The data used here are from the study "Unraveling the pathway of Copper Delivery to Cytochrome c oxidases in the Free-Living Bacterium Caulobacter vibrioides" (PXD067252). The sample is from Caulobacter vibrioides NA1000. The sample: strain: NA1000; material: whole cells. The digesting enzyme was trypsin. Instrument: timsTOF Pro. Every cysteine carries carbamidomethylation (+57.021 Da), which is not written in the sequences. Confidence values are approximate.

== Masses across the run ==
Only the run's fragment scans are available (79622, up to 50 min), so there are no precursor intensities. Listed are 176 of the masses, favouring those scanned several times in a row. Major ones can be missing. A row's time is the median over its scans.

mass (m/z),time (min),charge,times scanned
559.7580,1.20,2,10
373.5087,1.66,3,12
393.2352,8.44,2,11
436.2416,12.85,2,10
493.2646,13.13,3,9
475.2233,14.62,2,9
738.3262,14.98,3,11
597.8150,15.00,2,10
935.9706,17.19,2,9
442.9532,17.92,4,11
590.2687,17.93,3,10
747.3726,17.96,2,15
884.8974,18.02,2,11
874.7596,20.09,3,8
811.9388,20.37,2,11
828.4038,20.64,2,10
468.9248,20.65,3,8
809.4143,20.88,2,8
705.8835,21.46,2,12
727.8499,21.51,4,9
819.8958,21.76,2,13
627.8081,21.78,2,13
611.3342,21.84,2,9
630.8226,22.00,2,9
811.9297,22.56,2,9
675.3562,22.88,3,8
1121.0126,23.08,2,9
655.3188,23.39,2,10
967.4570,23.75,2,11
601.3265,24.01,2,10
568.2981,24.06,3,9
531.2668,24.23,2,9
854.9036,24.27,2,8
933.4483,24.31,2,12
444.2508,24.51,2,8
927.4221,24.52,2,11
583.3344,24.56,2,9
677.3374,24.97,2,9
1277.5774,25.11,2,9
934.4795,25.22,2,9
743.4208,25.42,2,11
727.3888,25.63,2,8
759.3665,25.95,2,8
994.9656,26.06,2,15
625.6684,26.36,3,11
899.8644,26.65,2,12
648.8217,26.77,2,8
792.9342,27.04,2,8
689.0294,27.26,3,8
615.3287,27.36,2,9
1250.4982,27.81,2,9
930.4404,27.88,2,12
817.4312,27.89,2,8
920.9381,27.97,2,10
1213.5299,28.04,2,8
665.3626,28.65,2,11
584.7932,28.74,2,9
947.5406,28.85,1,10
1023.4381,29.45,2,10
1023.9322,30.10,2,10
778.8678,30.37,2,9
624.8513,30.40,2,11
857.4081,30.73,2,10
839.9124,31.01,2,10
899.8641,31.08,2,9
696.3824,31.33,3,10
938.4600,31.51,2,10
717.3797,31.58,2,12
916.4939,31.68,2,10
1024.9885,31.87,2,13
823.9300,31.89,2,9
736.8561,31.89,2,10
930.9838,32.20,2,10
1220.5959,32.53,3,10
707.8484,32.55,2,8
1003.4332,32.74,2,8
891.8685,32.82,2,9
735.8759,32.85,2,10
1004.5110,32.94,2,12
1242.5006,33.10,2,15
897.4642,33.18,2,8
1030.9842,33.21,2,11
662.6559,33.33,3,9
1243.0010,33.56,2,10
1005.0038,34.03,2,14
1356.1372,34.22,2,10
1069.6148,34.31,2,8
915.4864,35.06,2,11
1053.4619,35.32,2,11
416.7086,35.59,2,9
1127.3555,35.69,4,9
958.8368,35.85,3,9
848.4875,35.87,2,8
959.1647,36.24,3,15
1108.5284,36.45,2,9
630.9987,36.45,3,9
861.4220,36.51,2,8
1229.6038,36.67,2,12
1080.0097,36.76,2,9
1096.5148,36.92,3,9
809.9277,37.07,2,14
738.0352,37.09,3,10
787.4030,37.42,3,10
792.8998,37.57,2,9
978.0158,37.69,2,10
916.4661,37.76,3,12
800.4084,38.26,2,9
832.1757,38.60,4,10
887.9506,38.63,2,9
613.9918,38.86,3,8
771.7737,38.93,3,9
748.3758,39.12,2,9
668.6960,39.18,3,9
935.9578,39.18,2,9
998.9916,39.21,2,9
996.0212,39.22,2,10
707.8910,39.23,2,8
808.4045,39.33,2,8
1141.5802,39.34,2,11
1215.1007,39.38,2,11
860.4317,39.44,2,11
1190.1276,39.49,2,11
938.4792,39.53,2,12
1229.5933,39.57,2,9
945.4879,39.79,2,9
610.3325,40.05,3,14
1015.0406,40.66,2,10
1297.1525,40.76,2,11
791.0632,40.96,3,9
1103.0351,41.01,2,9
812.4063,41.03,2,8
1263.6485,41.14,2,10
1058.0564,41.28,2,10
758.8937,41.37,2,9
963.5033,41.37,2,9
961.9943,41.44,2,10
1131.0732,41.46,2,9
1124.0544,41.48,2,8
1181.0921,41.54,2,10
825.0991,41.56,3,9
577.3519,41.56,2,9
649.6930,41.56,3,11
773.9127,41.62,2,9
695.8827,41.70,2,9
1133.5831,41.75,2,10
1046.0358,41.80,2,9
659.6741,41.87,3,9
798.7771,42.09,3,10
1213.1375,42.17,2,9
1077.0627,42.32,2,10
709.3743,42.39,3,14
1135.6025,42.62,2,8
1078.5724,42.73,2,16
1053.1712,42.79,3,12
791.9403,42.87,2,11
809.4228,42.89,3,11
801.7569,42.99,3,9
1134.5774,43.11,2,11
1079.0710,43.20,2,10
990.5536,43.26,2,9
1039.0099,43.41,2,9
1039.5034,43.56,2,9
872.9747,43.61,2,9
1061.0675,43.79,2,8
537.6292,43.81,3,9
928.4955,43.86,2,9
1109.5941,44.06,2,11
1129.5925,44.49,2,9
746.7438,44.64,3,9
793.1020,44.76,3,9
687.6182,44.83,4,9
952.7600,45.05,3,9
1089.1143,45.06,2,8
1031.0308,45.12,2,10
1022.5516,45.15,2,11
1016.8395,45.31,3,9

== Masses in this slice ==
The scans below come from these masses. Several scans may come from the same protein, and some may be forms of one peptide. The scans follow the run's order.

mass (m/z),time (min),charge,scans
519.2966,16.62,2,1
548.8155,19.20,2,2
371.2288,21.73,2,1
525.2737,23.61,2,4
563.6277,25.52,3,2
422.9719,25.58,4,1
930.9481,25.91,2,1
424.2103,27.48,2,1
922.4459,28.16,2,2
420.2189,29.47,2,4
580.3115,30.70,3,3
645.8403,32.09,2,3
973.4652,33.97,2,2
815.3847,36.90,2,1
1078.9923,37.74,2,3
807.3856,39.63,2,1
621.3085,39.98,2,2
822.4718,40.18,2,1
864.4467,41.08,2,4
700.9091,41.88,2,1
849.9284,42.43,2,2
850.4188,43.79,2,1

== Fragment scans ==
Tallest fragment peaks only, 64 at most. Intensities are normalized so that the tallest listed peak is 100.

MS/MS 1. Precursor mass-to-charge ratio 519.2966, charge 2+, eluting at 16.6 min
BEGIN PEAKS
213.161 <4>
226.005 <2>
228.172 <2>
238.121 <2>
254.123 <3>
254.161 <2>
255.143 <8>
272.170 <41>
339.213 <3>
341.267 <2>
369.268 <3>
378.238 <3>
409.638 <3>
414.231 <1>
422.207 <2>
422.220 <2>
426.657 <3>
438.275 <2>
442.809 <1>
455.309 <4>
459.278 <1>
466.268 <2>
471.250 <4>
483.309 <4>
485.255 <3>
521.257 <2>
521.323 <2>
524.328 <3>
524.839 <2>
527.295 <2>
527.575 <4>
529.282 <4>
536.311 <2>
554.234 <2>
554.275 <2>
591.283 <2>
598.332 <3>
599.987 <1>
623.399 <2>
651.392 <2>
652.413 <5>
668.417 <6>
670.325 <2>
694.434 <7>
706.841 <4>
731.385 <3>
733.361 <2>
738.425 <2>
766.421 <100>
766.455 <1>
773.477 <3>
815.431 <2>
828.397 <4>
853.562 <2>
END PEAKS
Interpreted peaks: y2+ at 272.170, b2+ at 213.161, b3+ at 369.268, b4+ at 483.309, b6+ at 651.392, b7+ at 766.421, y2-H2O+ at 254.161, y2-NH3+ at 255.143, b4-NH3+ at 466.268, a3+ at 341.267, a4+ at 455.309, a6+ at 623.399, a7+ at 738.425
Assignment: VLRNPADPR (prob. 98%)
Protein: Methyltransferase (CCNA_01415, A0A0H3C813)

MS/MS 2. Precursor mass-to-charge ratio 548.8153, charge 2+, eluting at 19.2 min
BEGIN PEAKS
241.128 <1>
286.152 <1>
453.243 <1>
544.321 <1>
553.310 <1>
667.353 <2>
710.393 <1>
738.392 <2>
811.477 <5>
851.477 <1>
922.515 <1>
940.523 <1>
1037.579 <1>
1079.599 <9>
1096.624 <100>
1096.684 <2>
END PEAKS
Interpreted peaks: y5+ at 544.321, y8+ at 811.477, y9+ at 940.523, b2+ at 286.152, b5+ at 553.310, b6+ at 667.353, b7+ at 738.392, b8+ at 851.477, b9+ at 922.515, b9-NH3++ at 453.243, a7+ at 710.393, prec+ at 1096.624
Assignment: REPAVNAIAR (prob. 90%)
Protein: Methyltransferase (CCNA_01415, A0A0H3C813)

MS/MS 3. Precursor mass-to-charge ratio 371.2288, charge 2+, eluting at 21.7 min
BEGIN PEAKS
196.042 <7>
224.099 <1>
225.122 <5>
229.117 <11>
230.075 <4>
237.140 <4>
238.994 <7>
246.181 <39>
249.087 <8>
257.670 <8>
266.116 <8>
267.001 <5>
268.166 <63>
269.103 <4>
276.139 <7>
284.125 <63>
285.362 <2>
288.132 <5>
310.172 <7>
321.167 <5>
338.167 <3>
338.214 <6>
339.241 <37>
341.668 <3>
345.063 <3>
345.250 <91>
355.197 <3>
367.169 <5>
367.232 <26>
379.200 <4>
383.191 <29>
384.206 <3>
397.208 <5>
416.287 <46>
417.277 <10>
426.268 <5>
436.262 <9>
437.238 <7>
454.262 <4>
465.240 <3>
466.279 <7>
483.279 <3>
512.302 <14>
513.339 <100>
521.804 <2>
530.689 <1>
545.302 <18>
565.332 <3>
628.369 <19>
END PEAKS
Interpreted peaks: y2+ at 246.181, y3+ at 345.250, y4+ at 416.287, y5+ at 513.339, y6+ at 628.369, b2+ at 229.117, b4+ at 397.208, b4-H2O+ at 379.200, int(PAV) at 268.166, int(DPA) at 284.125, int(PAVV) at 367.232, int(DPAV) at 383.191
Assignment: IDPAVVK (prob. 99%)
Protein: Methyltransferase (CCNA_01415, A0A0H3C813)

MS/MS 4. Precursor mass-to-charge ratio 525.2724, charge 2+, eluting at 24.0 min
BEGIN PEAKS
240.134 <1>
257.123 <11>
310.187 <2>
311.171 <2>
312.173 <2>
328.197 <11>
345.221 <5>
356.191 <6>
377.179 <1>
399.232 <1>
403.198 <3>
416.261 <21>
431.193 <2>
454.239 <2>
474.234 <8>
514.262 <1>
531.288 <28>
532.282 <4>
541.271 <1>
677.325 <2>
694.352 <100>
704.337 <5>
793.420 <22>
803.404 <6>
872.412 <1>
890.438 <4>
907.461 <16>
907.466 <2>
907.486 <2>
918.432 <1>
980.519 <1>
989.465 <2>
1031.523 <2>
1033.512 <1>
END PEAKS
Interpreted peaks: y3+ at 345.221, y4+ at 416.261, y5+ at 531.288, y6+ at 694.352, y7+ at 793.420, y8+ at 907.461, y8++ at 454.239, b3+ at 257.123, b4+ at 356.191, y3-NH3+ at 328.197, y4-NH3+ at 399.232, y5-NH3+ at 514.262, y6-NH3+ at 677.325, y8-NH3+ at 890.438, int(NVY) at 377.179
Assignment: AANVYDAGIR (prob. 99%)
Protein: Methyltransferase (CCNA_01415, A0A0H3C813)

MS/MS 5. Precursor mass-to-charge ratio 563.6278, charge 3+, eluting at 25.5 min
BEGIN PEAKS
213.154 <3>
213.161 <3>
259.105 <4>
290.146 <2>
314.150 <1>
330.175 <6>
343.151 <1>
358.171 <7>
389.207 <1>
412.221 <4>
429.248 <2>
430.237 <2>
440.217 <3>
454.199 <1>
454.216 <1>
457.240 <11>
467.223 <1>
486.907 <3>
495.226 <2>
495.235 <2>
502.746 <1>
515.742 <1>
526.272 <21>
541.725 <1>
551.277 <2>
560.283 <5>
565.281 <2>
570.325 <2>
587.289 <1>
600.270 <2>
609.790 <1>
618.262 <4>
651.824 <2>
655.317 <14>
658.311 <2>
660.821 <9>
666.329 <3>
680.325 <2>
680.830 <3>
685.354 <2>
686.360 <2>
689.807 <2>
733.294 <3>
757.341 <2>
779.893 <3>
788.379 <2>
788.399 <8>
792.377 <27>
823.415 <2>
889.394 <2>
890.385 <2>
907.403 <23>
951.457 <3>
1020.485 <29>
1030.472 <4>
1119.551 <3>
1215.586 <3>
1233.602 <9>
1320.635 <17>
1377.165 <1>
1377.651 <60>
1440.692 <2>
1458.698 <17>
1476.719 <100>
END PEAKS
Interpreted peaks: y2+ at 290.146, y4+ at 526.272, y5+ at 655.317, y6+ at 792.377, y7+ at 907.403, y7++ at 454.199, y8+ at 1020.485, y9+ at 1119.551, y9++ at 560.283, y10+ at 1233.602, y11+ at 1320.635, y11++ at 660.821, y12+ at 1377.651, y13+ at 1476.719, y14++ at 788.399, b2+ at 213.161, b6+ at 570.325, y7-H2O+ at 889.394, y7-NH3+ at 890.385, y9-H2O++ at 551.277, y10-H2O+ at 1215.586, y12-H2O++ at 680.325, y13-H2O+ at 1458.698, y14-NH3++ at 779.893, int(GSN) at 259.105, int(VGSN) at 358.171, y12-H2O++ 13C at 680.830
Assignment: IVVGSNVIDHEHVDR (prob. 99%)
Protein: NTF2 superfamily protein (CCNA_02028, A0A0H3C8T1)

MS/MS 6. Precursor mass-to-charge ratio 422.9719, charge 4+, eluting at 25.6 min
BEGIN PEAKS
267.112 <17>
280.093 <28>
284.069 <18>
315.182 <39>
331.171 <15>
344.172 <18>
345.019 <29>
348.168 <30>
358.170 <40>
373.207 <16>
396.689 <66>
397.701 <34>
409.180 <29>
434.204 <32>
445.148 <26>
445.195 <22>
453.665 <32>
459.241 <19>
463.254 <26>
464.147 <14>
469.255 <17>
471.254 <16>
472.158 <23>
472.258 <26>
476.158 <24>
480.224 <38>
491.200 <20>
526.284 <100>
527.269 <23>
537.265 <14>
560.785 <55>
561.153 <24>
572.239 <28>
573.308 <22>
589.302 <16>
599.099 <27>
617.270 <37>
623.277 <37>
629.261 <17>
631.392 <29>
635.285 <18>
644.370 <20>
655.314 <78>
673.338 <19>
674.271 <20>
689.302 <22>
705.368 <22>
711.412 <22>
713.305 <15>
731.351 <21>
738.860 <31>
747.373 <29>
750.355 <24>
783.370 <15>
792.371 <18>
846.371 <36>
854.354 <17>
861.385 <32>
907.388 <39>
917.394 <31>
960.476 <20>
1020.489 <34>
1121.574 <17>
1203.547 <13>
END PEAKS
The same neutral mass as scan 5, at another charge and at about the same time. The peaks in common include scan 5's y5+, y6+ and y8+.
Interpreted peaks: y5+ at 655.314, y6+ at 792.371, y6++ at 396.689, y8+ at 1020.489, y13++ at 738.860, y7-H2O++ at 445.195
Assignment: IVVGSNVIDHEHVDR (prob. 90%)
Protein: NTF2 superfamily protein (CCNA_02028, A0A0H3C8T1)

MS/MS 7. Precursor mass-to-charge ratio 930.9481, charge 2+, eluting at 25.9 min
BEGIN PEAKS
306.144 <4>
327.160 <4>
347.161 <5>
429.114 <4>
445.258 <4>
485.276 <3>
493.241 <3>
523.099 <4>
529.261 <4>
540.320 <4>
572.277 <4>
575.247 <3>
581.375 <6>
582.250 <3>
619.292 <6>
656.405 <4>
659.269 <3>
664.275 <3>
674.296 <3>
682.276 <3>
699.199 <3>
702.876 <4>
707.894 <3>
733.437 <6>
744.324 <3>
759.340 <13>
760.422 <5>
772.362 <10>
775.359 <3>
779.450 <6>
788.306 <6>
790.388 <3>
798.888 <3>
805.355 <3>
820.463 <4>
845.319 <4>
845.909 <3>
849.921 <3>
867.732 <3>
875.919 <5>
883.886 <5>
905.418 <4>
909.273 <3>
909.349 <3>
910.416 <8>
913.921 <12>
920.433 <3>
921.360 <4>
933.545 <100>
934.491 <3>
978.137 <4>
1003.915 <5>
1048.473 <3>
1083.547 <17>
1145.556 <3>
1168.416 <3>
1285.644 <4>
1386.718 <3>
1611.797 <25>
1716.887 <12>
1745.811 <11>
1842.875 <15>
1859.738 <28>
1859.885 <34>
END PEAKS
Interpreted peaks: y4+ at 445.258, y7+ at 772.362, y10+ at 1083.547, y12+ at 1285.644, y15+ at 1611.797, b5+ at 575.247, b6-NH3+ at 659.269, b7-H2O+ at 759.340, prec+ at 1859.885
Assignment: M[Oxidation]TPQTTTPLTPDDAAQR picked at isotope +1 (prob. 75%); alternatively other (prob. 25%)
Protein: Rhodanese-related sulfurtransferase (CCNA_02956, A0A0H3CBY0), if the peptide is right

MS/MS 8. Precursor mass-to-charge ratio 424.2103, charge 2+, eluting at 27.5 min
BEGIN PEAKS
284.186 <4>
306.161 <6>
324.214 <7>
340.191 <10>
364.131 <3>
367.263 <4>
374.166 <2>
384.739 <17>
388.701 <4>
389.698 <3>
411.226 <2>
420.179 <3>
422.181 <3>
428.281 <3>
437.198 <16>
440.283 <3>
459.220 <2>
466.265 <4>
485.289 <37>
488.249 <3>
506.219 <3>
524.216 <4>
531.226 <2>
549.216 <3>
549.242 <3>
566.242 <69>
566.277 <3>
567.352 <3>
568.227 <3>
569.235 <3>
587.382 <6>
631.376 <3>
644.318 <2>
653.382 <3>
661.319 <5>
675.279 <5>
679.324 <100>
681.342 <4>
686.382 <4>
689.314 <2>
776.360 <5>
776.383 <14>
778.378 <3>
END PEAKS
Interpreted peaks: y2+ at 306.161, y3+ at 437.198, y4+ at 566.242, y5+ at 679.324, y6+ at 776.383, y6++ at 388.701, b4+ at 411.226, y3-NH3+ at 420.179, y4-NH3+ at 549.216, y5-H2O+ at 661.319
Assignment: APLEMMR (prob. 99%)
Protein: Rhodanese-related sulfurtransferase (CCNA_02956, A0A0H3CBY0)

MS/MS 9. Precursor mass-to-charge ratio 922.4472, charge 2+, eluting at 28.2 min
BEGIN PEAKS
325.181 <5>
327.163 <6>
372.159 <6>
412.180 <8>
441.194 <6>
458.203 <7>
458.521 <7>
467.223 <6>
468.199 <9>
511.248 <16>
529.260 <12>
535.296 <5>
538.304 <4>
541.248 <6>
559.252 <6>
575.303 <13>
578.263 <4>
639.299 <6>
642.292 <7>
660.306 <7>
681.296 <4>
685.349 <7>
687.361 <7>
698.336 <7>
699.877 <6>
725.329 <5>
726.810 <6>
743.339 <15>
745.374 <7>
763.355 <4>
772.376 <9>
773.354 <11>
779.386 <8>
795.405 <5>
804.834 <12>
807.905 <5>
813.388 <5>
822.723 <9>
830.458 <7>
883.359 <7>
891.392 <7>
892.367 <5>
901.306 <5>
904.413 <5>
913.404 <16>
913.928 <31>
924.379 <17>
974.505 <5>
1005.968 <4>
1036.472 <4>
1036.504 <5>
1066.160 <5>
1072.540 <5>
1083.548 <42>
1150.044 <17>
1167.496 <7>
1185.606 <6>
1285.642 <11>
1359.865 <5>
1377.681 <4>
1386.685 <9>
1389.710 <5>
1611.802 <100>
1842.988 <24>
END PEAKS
Interpreted peaks: y10+ at 1083.548, y12+ at 1285.642, y13+ at 1386.685, y15+ at 1611.802, b4+ at 458.203, b5+ at 559.252, b6+ at 660.306, b10+ at 1072.540, b5-H2O+ at 541.248, b6-H2O+ at 642.292, b7-H2O+ at 743.339, prec-NH3++ at 913.928, int(PQTTT) at 529.260, int(PLTPDD) at 639.299
Assignment: MTPQTTTPLTPDDAAQR (prob. 90%)
Protein: Rhodanese-related sulfurtransferase (CCNA_02956, A0A0H3CBY0)

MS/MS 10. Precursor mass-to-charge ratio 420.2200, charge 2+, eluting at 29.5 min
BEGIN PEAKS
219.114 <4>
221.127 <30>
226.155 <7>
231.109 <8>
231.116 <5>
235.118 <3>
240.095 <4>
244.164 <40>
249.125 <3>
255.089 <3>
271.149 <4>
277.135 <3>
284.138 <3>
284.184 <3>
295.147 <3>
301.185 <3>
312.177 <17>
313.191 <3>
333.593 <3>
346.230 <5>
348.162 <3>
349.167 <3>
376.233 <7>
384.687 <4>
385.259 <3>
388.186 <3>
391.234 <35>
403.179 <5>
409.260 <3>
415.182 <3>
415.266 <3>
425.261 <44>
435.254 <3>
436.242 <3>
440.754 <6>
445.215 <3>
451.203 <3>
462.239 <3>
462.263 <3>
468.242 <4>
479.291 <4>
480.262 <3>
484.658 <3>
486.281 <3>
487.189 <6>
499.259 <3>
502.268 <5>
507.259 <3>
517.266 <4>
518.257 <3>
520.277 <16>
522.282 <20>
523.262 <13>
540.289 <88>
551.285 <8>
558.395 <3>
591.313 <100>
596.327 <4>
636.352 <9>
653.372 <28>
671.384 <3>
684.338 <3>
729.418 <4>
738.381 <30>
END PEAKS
Interpreted peaks: y2+ at 244.164, y3+ at 391.234, y4+ at 520.277, y5+ at 591.313, y6+ at 738.381, b2+ at 249.125, y2-H2O+ at 226.155, y4-H2O+ at 502.268, b2-H2O+ at 231.116, a2+ at 221.127, int(FA) at 219.114
Assignment: TFAEFPK (prob. 99%)
Protein: NTF2 superfamily protein (CCNA_02028, A0A0H3C8T1)

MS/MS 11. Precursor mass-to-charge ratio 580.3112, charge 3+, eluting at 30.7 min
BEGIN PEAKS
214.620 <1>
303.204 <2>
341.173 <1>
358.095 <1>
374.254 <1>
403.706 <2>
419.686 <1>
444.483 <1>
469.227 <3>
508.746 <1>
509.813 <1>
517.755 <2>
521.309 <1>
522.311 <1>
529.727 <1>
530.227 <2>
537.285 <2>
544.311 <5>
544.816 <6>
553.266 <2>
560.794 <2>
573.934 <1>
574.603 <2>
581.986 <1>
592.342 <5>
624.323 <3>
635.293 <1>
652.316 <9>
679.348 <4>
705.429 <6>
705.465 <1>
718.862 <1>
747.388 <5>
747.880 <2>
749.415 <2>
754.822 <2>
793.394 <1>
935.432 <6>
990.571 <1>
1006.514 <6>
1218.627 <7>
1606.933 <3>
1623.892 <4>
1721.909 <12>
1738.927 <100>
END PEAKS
Interpreted peaks: y3+ at 303.204, y5+ at 521.309, y6+ at 592.342, y7+ at 705.429, y10+ at 990.571, y11++ at 544.311, y15+ at 1623.892, b5+ at 652.316, b7++ at 403.706, b8+ at 935.432, b9++ at 517.755, b11+ at 1218.627, b13++ at 718.862, b14++ at 747.388, b5-NH3+ at 635.293, b9-H2O++ at 508.746, a5+ at 624.323, prec+ at 1738.927, y11++ 13C at 544.816
Assignment: DKDRHPGEVLAFAGVK (prob. 99%)
Protein: Methyltransferase (CCNA_01415, A0A0H3C813)

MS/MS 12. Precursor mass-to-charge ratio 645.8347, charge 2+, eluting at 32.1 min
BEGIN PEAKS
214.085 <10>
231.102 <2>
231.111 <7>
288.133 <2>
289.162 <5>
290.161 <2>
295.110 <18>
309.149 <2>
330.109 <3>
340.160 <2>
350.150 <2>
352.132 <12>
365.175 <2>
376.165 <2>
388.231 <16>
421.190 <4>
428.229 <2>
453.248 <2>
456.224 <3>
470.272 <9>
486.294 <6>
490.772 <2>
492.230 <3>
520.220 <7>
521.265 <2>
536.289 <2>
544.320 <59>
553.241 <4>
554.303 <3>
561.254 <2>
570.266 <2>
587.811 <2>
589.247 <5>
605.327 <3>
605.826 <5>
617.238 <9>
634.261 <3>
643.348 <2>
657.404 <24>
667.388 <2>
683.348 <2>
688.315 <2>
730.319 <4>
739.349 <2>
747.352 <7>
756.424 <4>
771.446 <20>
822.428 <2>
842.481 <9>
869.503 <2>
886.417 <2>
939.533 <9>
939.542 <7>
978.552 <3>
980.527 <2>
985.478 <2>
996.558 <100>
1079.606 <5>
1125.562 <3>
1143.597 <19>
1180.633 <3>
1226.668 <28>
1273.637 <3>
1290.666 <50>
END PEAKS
Interpreted peaks: y2+ at 289.162, y3+ at 388.231, y5+ at 544.320, y6+ at 657.404, y7+ at 771.446, y8+ at 842.481, y9+ at 939.533, y9++ at 470.272, y10+ at 996.558, y11+ at 1143.597, b2+ at 295.110, b3+ at 352.132, b5+ at 520.220, b6+ at 634.261, b7+ at 747.352, b2-CH4SO+ at 231.111, b3-CH4SO+ at 288.133, b5-CH4SO+ at 456.224, b6-CH4SO+ at 570.266, b6-NH3+ at 617.238, b7-CH4SO+ at 683.348, b7-NH3+ at 730.319, b9-NH3+ at 886.417, b10-NH3+ at 985.478, a5+ at 492.230, prec+ at 1290.666, int(GPAN) at 340.160, int(PANLG) at 453.248
Assignment: FM[Oxidation]GPANLGVVNR (prob. 99%)
Protein: Methyltransferase (CCNA_01415, A0A0H3C813)

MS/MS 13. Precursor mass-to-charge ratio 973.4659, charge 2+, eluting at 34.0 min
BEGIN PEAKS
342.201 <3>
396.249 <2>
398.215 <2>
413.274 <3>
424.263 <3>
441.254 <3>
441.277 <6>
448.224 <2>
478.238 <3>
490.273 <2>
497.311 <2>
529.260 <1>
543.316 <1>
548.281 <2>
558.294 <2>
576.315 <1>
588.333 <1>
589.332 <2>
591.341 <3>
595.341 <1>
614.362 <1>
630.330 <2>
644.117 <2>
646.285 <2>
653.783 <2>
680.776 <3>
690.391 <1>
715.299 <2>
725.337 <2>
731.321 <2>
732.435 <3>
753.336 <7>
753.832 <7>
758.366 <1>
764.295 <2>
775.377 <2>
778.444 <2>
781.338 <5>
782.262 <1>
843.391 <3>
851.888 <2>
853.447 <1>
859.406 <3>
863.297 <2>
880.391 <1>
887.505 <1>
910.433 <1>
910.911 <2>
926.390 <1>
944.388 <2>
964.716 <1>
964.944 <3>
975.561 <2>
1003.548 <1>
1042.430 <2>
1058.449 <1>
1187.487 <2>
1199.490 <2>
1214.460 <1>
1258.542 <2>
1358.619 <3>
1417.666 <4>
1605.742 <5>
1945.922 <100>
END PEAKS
Interpreted peaks: y3+ at 398.215, y4+ at 529.260, y6+ at 781.338, y7+ at 944.388, y8+ at 1058.449, y12++ at 753.336, y14++ at 859.406, b3+ at 342.201, b4+ at 441.277, b5+ at 588.333, b12+ at 1417.666, b14++ at 843.391, y7-H2O+ at 926.390, a4+ at 413.274, prec-NH3++ at 964.944, prec+ at 1945.922, y12++ 13C at 753.832
Assignment: LDLVFTAQNYHDMHNK (prob. 99%)
Protein: Methyltransferase (CCNA_01415, A0A0H3C813)

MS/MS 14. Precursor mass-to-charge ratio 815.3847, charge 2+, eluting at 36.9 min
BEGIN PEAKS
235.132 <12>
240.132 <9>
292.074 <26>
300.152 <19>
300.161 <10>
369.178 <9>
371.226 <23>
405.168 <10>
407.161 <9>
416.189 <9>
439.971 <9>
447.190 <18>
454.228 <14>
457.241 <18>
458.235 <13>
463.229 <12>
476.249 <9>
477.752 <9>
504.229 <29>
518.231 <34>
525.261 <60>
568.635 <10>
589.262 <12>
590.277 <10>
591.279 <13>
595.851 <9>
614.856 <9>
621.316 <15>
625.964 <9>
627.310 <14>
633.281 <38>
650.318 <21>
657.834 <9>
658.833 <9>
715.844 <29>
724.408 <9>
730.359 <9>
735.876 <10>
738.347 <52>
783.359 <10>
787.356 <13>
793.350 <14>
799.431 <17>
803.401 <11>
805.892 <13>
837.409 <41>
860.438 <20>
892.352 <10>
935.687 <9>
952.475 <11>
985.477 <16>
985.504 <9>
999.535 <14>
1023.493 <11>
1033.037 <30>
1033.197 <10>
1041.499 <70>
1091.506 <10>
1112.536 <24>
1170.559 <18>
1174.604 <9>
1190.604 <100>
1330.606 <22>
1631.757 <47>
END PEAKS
Interpreted peaks: y5+ at 591.279, y6+ at 738.347, y7+ at 837.409, y9+ at 1041.499, y10+ at 1112.536, y12+ at 1330.606, b3+ at 300.152, b4+ at 447.190, b5+ at 518.231, b6+ at 589.262, b8+ at 793.350, y9-H2O+ at 1023.493, b5-CH4SO+ at 454.228
Assignment: AEVM[Oxidation]AAGFVFEGETR (prob. 99%)
Protein: Methyltransferase (CCNA_01415, A0A0H3C813)

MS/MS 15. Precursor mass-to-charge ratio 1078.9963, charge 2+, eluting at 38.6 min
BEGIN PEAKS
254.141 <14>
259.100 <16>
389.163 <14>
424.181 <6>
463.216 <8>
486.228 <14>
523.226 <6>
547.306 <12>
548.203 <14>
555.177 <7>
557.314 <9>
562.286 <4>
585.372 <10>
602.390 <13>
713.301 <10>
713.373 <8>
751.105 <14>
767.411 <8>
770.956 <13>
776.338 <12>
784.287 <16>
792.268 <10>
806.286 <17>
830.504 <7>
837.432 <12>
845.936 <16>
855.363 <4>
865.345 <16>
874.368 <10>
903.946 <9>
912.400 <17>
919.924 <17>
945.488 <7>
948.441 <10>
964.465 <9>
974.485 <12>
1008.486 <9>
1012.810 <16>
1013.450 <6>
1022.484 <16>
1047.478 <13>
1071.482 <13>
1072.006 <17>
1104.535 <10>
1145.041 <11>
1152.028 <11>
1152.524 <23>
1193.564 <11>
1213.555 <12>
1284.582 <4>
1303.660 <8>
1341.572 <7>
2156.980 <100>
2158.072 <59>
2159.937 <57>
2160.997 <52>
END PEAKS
Interpreted peaks: y5+ at 713.301, y7+ at 855.363, y8+ at 912.400, y9+ at 1013.450, y11+ at 1213.555, y12+ at 1284.582, b4+ at 486.228, b6+ at 713.373, prec+ at 2156.980
Assignment: WAEVVQCATVTGAADYEMR (prob. 90%)
Protein: Lrp-family transcriptional regulator (CCNA_03281, A0A0H3CCW8)

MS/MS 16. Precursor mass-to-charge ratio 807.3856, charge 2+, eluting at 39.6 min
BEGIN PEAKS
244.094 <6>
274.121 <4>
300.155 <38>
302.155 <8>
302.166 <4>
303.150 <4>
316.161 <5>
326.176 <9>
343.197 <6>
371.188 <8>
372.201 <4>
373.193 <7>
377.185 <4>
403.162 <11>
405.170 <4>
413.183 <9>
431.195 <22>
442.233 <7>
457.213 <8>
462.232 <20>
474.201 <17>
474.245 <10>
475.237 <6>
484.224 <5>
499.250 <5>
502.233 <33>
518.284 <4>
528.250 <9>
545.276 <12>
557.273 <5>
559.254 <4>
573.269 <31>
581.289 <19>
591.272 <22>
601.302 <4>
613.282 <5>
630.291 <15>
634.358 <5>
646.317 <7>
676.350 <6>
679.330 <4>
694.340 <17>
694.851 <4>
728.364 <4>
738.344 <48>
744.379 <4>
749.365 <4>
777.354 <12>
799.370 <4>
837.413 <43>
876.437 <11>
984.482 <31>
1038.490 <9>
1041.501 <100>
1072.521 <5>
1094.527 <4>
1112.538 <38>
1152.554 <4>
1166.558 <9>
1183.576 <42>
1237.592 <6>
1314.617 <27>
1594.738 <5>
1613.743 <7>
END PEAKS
Relative to scan 14, this peptide measures about 16.00 Da lighter. The peaks in common include scan 14's b3+, y5+, y6+, y7+, y9+ and y10+. Moved by the same mass: that scan's b4+ to 431.195, b5+ to 502.233, b6+ to 573.269, b8+ to 777.354, y12+ to 1314.617.
Interpreted peaks: y4+ at 462.232, y5+ at 591.272, y6+ at 738.344, y7+ at 837.413, y8+ at 984.482, y9+ at 1041.501, y10+ at 1112.538, y11+ at 1183.576, y12+ at 1314.617, b3+ at 300.155, b4+ at 431.195, b5+ at 502.233, b6+ at 573.269, b7+ at 630.291, b8+ at 777.354, b9+ at 876.437, b11+ at 1152.554, y10-H2O+ at 1094.527, y11-NH3+ at 1166.558, b4-H2O+ at 413.183, b5-H2O+ at 484.224, a6+ at 545.276, a8+ at 749.365, int(MAA) at 274.121, int(VMA) at 302.155, int(VMAA) at 373.193
Assignment: AEVMAAGFVFEGETR (prob. 99%)
Protein: Methyltransferase (CCNA_01415, A0A0H3C813)
Likely also present: GADMAGAYFFPYSSK, charge 2, m/z 806.36; its peaks: b3+ at 244.094, y6+ at 728.364, y8+ at 1038.490, y11+ at 1237.592

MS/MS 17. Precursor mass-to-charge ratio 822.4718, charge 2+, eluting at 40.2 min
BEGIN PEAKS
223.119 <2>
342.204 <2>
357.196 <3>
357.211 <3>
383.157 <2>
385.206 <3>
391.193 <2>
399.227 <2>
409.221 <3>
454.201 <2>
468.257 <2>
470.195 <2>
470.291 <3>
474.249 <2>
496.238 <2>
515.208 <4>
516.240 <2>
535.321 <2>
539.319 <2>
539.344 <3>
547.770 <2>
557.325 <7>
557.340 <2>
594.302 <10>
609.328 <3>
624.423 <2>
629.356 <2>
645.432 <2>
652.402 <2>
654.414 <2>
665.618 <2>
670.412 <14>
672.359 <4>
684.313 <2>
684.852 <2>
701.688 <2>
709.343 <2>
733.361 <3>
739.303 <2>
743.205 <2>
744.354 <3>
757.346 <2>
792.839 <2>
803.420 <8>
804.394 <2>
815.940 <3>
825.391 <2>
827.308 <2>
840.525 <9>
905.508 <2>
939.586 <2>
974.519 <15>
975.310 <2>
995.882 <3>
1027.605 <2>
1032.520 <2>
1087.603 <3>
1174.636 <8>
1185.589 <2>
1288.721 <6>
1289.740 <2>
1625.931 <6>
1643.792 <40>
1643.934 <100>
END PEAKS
Interpreted peaks: y3+ at 391.193, y9+ at 974.519, y10+ at 1087.603, y11+ at 1174.636, b3+ at 357.211, b4+ at 470.291, b5+ at 557.325, b6+ at 670.412, b8+ at 840.525, b9+ at 939.586, b5-H2O+ at 539.319, b6-H2O+ at 652.402, prec+ at 1643.934
Assignment: DKLLSLGLVSNIESR (prob. 99%)
Protein: Lrp-family transcriptional regulator (CCNA_03281, A0A0H3CCW8)

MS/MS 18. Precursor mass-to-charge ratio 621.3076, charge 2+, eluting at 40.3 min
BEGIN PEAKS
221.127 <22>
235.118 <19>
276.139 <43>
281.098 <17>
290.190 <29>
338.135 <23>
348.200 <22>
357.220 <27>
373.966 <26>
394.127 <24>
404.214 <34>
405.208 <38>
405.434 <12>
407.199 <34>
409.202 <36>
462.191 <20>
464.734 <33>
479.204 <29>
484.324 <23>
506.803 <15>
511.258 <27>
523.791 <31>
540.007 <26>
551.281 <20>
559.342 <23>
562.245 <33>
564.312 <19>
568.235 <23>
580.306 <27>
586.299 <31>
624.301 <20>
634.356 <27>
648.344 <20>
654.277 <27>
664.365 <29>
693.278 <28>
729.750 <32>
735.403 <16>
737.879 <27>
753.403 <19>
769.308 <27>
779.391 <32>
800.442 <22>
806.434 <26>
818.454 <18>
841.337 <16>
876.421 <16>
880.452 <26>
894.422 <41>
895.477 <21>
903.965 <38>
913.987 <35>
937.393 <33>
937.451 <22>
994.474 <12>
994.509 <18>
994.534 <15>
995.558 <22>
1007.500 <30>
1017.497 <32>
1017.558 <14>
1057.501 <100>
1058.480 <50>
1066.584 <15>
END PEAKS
Interpreted peaks: y4+ at 404.214, y5+ at 551.281, y6+ at 664.365, y7+ at 779.391, y8+ at 894.422
Assignment: ALYDDLFDAAK (prob. 98%)
Protein: Acetyltransferase, GNAT superfamily (CCNA_03523, A0A0H3CF60)

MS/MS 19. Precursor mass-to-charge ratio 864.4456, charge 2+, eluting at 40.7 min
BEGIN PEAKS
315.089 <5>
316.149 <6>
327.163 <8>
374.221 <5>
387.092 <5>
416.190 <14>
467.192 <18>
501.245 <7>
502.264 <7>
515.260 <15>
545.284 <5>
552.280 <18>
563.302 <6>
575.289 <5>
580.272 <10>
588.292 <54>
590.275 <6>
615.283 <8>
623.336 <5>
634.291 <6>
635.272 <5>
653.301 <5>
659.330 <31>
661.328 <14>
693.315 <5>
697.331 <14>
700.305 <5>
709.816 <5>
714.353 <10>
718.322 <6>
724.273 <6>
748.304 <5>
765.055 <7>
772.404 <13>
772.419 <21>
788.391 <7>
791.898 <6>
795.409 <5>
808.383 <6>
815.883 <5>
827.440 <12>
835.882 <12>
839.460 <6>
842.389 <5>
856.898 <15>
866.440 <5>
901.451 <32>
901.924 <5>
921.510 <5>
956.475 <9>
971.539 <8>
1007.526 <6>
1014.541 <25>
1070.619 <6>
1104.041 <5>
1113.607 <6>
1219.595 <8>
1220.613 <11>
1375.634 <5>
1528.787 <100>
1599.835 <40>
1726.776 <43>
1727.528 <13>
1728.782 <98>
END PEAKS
Interpreted peaks: y5+ at 588.292, y6+ at 659.330, y7+ at 772.419, y8+ at 901.451, y9+ at 1014.541, y10+ at 1113.607, y14+ at 1528.787, y15+ at 1599.835, b6+ at 501.245, b7+ at 615.283, b8+ at 714.353, b9+ at 827.440, b10+ at 956.475, y15-NH3++ at 791.898, b8-NH3+ at 697.331, b13-NH3+ at 1220.613, int(PGFN) at 416.190, int(PGFNV) at 515.260
Assignment: GAAPGFNVIEIAPGCVR (prob. 99%)
Protein: Metallophosphatase related protein (CCNA_03671, A0A0H3CDQ2)

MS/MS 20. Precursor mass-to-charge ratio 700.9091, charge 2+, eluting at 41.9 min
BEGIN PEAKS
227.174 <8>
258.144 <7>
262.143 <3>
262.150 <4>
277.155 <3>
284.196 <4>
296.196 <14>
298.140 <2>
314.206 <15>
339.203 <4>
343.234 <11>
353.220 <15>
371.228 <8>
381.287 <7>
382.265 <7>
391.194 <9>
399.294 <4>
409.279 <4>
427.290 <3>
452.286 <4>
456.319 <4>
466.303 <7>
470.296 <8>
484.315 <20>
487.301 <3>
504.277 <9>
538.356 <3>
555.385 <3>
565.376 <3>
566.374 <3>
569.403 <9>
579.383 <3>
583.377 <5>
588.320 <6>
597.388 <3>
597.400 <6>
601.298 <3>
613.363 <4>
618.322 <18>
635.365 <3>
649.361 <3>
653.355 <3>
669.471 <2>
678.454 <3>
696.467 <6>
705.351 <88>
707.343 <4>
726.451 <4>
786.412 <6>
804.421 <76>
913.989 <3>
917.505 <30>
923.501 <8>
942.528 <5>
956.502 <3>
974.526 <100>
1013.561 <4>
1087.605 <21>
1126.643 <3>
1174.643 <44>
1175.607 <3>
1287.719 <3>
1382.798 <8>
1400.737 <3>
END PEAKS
Against scan 17, the neutral mass is about 243.13 Da lighter. Shared peaks include that scan's y3+, y9+, y10+ and y11+. Moved by the same mass: that scan's b5+ to 314.206 (b3+ here), b6+ to 427.290 (b4+ here), b8+ to 597.400 (b6+ here), b9+ to 696.467 (b7+ here).
Interpreted peaks: y2+ at 262.150, y3+ at 391.194, y4+ at 504.277, y5+ at 618.322, y6+ at 705.351, y7+ at 804.421, y8+ at 917.505, y9+ at 974.526, y10+ at 1087.605, y11+ at 1174.643, y12+ at 1287.719, b2+ at 227.174, b3+ at 314.206, b4+ at 427.290, b5+ at 484.315, b6+ at 597.400, b7+ at 696.467, y5-NH3+ at 601.298, y7-H2O+ at 786.412, y9-H2O+ at 956.502, y12-H2O++ at 635.365, b3-H2O+ at 296.196, b4-H2O+ at 409.279, b5-H2O+ at 466.303, b6-H2O+ at 579.383, b7-H2O+ at 678.454, a4+ at 399.294, a5+ at 456.319, a6+ at 569.403, int(SLG) at 258.144, int(LGL) at 284.196, int(LSLG) at 371.228
Assignment: LLSLGLVSNIESR (prob. 99%)
Protein: Lrp-family transcriptional regulator (CCNA_03281, A0A0H3CCW8)

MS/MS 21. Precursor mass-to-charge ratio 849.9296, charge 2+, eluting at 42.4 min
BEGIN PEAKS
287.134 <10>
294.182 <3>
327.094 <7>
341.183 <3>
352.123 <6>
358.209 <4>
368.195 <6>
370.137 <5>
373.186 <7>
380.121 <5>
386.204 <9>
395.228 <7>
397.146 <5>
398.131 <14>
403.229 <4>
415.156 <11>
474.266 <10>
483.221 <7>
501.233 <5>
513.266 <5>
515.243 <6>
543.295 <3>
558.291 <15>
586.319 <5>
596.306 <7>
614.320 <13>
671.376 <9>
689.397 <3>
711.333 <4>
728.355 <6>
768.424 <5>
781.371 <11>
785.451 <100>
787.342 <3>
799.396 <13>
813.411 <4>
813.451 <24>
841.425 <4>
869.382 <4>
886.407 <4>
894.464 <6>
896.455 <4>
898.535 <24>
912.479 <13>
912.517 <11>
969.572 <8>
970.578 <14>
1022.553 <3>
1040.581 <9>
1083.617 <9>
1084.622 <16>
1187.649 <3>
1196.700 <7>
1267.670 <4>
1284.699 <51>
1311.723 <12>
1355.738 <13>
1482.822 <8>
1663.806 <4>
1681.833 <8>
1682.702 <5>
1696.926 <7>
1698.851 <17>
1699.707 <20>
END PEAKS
Interpreted peaks: y2+ at 294.182, y3+ at 395.228, y4+ at 558.291, y5+ at 671.376, y7+ at 813.451, y8+ at 912.517, y9+ at 1040.581, y10+ at 1187.649, y11+ at 1284.699, y12+ at 1355.738, b5+ at 415.156, b8+ at 787.342, b9+ at 886.407, y11-NH3+ at 1267.670, b4-NH3+ at 327.094, b5-H2O+ at 397.146, b5-NH3+ at 398.131, b9-NH3+ at 869.382, prec-NH3++ at 841.425, prec+ at 1698.851, int(PFQ) at 373.186, int(PFQVA) at 543.295
Assignment: GNGDAPFQVAAIYTFK (prob. 98%)
Protein: NTF2 superfamily protein (CCNA_02028, A0A0H3C8T1)
Likely also present: GSAAVDLNAIPTIALDR, charge 2, m/z 848.96; its peaks: b4+ at 287.134, b5+ at 386.204, y3+ at 403.229, y4+ at 474.266, b6+ at 501.233, b8+ at 728.355, y7+ at 785.451, b9+ at 799.396, y8+ at 898.535, b10+ at 912.479, y9+ at 969.572, y10+ at 1083.617, y11+ at 1196.700, y12+ at 1311.723

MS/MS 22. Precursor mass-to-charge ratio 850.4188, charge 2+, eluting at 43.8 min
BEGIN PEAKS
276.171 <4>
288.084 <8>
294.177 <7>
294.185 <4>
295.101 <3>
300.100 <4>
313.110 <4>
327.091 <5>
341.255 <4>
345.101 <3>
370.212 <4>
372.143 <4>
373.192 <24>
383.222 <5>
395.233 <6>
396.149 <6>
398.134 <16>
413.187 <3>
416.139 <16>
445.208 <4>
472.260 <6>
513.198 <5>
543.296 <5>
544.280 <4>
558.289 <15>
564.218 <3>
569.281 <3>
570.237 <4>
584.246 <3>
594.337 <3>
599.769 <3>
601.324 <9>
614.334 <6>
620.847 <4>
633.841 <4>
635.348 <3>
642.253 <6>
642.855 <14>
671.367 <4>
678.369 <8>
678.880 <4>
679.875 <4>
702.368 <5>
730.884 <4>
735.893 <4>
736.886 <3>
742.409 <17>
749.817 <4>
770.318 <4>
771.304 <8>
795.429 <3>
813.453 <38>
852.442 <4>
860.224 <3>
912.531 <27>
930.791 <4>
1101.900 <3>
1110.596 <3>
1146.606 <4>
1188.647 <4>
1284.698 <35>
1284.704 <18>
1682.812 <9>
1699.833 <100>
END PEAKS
Against scan 21, this peptide measures about 0.98 Da heavier. Recurring here: that scan's y2+, y3+, y4+, y5+, y7+, y8+ and y11+. Moved by the same mass: scan 21's b5+ to 416.139.
Interpreted peaks: y2+ at 294.185, y3+ at 395.233, y4+ at 558.289, y5+ at 671.367, y6+ at 742.409, y7+ at 813.453, y8+ at 912.531, y10++ at 594.337, y11+ at 1284.698, y11++ at 642.855, y12++ at 678.369, y13++ at 735.893, b4+ at 345.101, b5+ at 416.139, b6+ at 513.198, y2-H2O+ at 276.171, y7-H2O+ at 795.429, y11-H2O++ at 633.841, b4-H2O+ at 327.091, b5-H2O+ at 398.134, b7-H2O+ at 642.253, b8-H2O+ at 770.318, b8-NH3+ at 771.304, prec+ at 1699.833, int(N[Deamidated]GD) at 288.084, int(QVAA) at 370.212, int(PFQV) at 472.260, int(PFQVA) at 543.296, int(PFQVAA) at 614.334
Assignment: GN[Deamidated]GDAPFQVAAIYTFK (prob. 95%)
Protein: NTF2 superfamily protein (CCNA_02028, A0A0H3C8T1)

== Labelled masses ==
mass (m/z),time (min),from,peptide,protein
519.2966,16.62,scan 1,VLRNPADPR,Methyltransferase (A0A0H3C813)
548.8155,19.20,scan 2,REPAVNAIAR,Methyltransferase (A0A0H3C813)
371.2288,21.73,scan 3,IDPAVVK,Methyltransferase (A0A0H3C813)
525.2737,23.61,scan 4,AANVYDAGIR,Methyltransferase (A0A0H3C813)
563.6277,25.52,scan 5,IVVGSNVIDHEHVDR,NTF2 superfamily protein (A0A0H3C8T1)
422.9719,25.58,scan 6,IVVGSNVIDHEHVDR,NTF2 superfamily protein (A0A0H3C8T1)
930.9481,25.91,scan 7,M[Oxidation]TPQTTTPLTPDDAAQR picked at isotope +1 (uncertain),"Rhodanese-related sulfurtransferase (A0A0H3CBY0), if the peptide is right"
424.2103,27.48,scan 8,APLEMMR,Rhodanese-related sulfurtransferase (A0A0H3CBY0)
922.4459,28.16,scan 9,MTPQTTTPLTPDDAAQR,Rhodanese-related sulfurtransferase (A0A0H3CBY0)
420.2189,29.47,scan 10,TFAEFPK,NTF2 superfamily protein (A0A0H3C8T1)
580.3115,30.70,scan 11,DKDRHPGEVLAFAGVK,Methyltransferase (A0A0H3C813)
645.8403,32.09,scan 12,FM[Oxidation]GPANLGVVNR,Methyltransferase (A0A0H3C813)
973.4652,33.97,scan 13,LDLVFTAQNYHDMHNK,Methyltransferase (A0A0H3C813)
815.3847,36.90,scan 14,AEVM[Oxidation]AAGFVFEGETR,Methyltransferase (A0A0H3C813)
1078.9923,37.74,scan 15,WAEVVQCATVTGAADYEMR,Lrp-family transcriptional regulator (A0A0H3CCW8)
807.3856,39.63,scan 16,AEVMAAGFVFEGETR,Methyltransferase (A0A0H3C813)
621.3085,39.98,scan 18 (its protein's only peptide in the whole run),ALYDDLFDAAK,"Acetyltransferase, GNAT superfamily (A0A0H3CF60) (rests on one peptide)"
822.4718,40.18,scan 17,DKLLSLGLVSNIESR,Lrp-family transcriptional regulator (A0A0H3CCW8)
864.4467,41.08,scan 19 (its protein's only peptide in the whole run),GAAPGFNVIEIAPGCVR,Metallophosphatase related protein (A0A0H3CDQ2) (rests on one peptide)
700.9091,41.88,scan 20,LLSLGLVSNIESR,Lrp-family transcriptional regulator (A0A0H3CCW8)
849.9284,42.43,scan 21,GNGDAPFQVAAIYTFK,NTF2 superfamily protein (A0A0H3C8T1)
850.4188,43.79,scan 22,GN[Deamidated]GDAPFQVAAIYTFK,NTF2 superfamily protein (A0A0H3C8T1)

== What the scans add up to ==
- Scans 1, 2, 3, 4, 11, 12, 13, 14 and 16: 8 peptides of Methyltransferase (CCNA_01415, A0A0H3C813). These scans cover residues 59-74, 117-126, 149-176 and 210-250 of its 265 residues.
- Scans 5, 6, 10, 21 and 22: 3 peptides of NTF2 superfamily protein (CCNA_02028, A0A0H3C8T1). These scans cover residues 54-60 and 69-99 of its 110 residues.
- Scans 8 and 9: 2 peptides of Rhodanese-related sulfurtransferase (CCNA_02956, A0A0H3CBY0). These scans cover residues 1-17 and 111-117 of its 178 residues. Scan 7 may belong here too.
- Scans 15, 17 and 20: 3 peptides of Lrp-family transcriptional regulator (CCNA_03281, A0A0H3CCW8). These scans cover residues 93-111 and 126-140 of its 165 residues.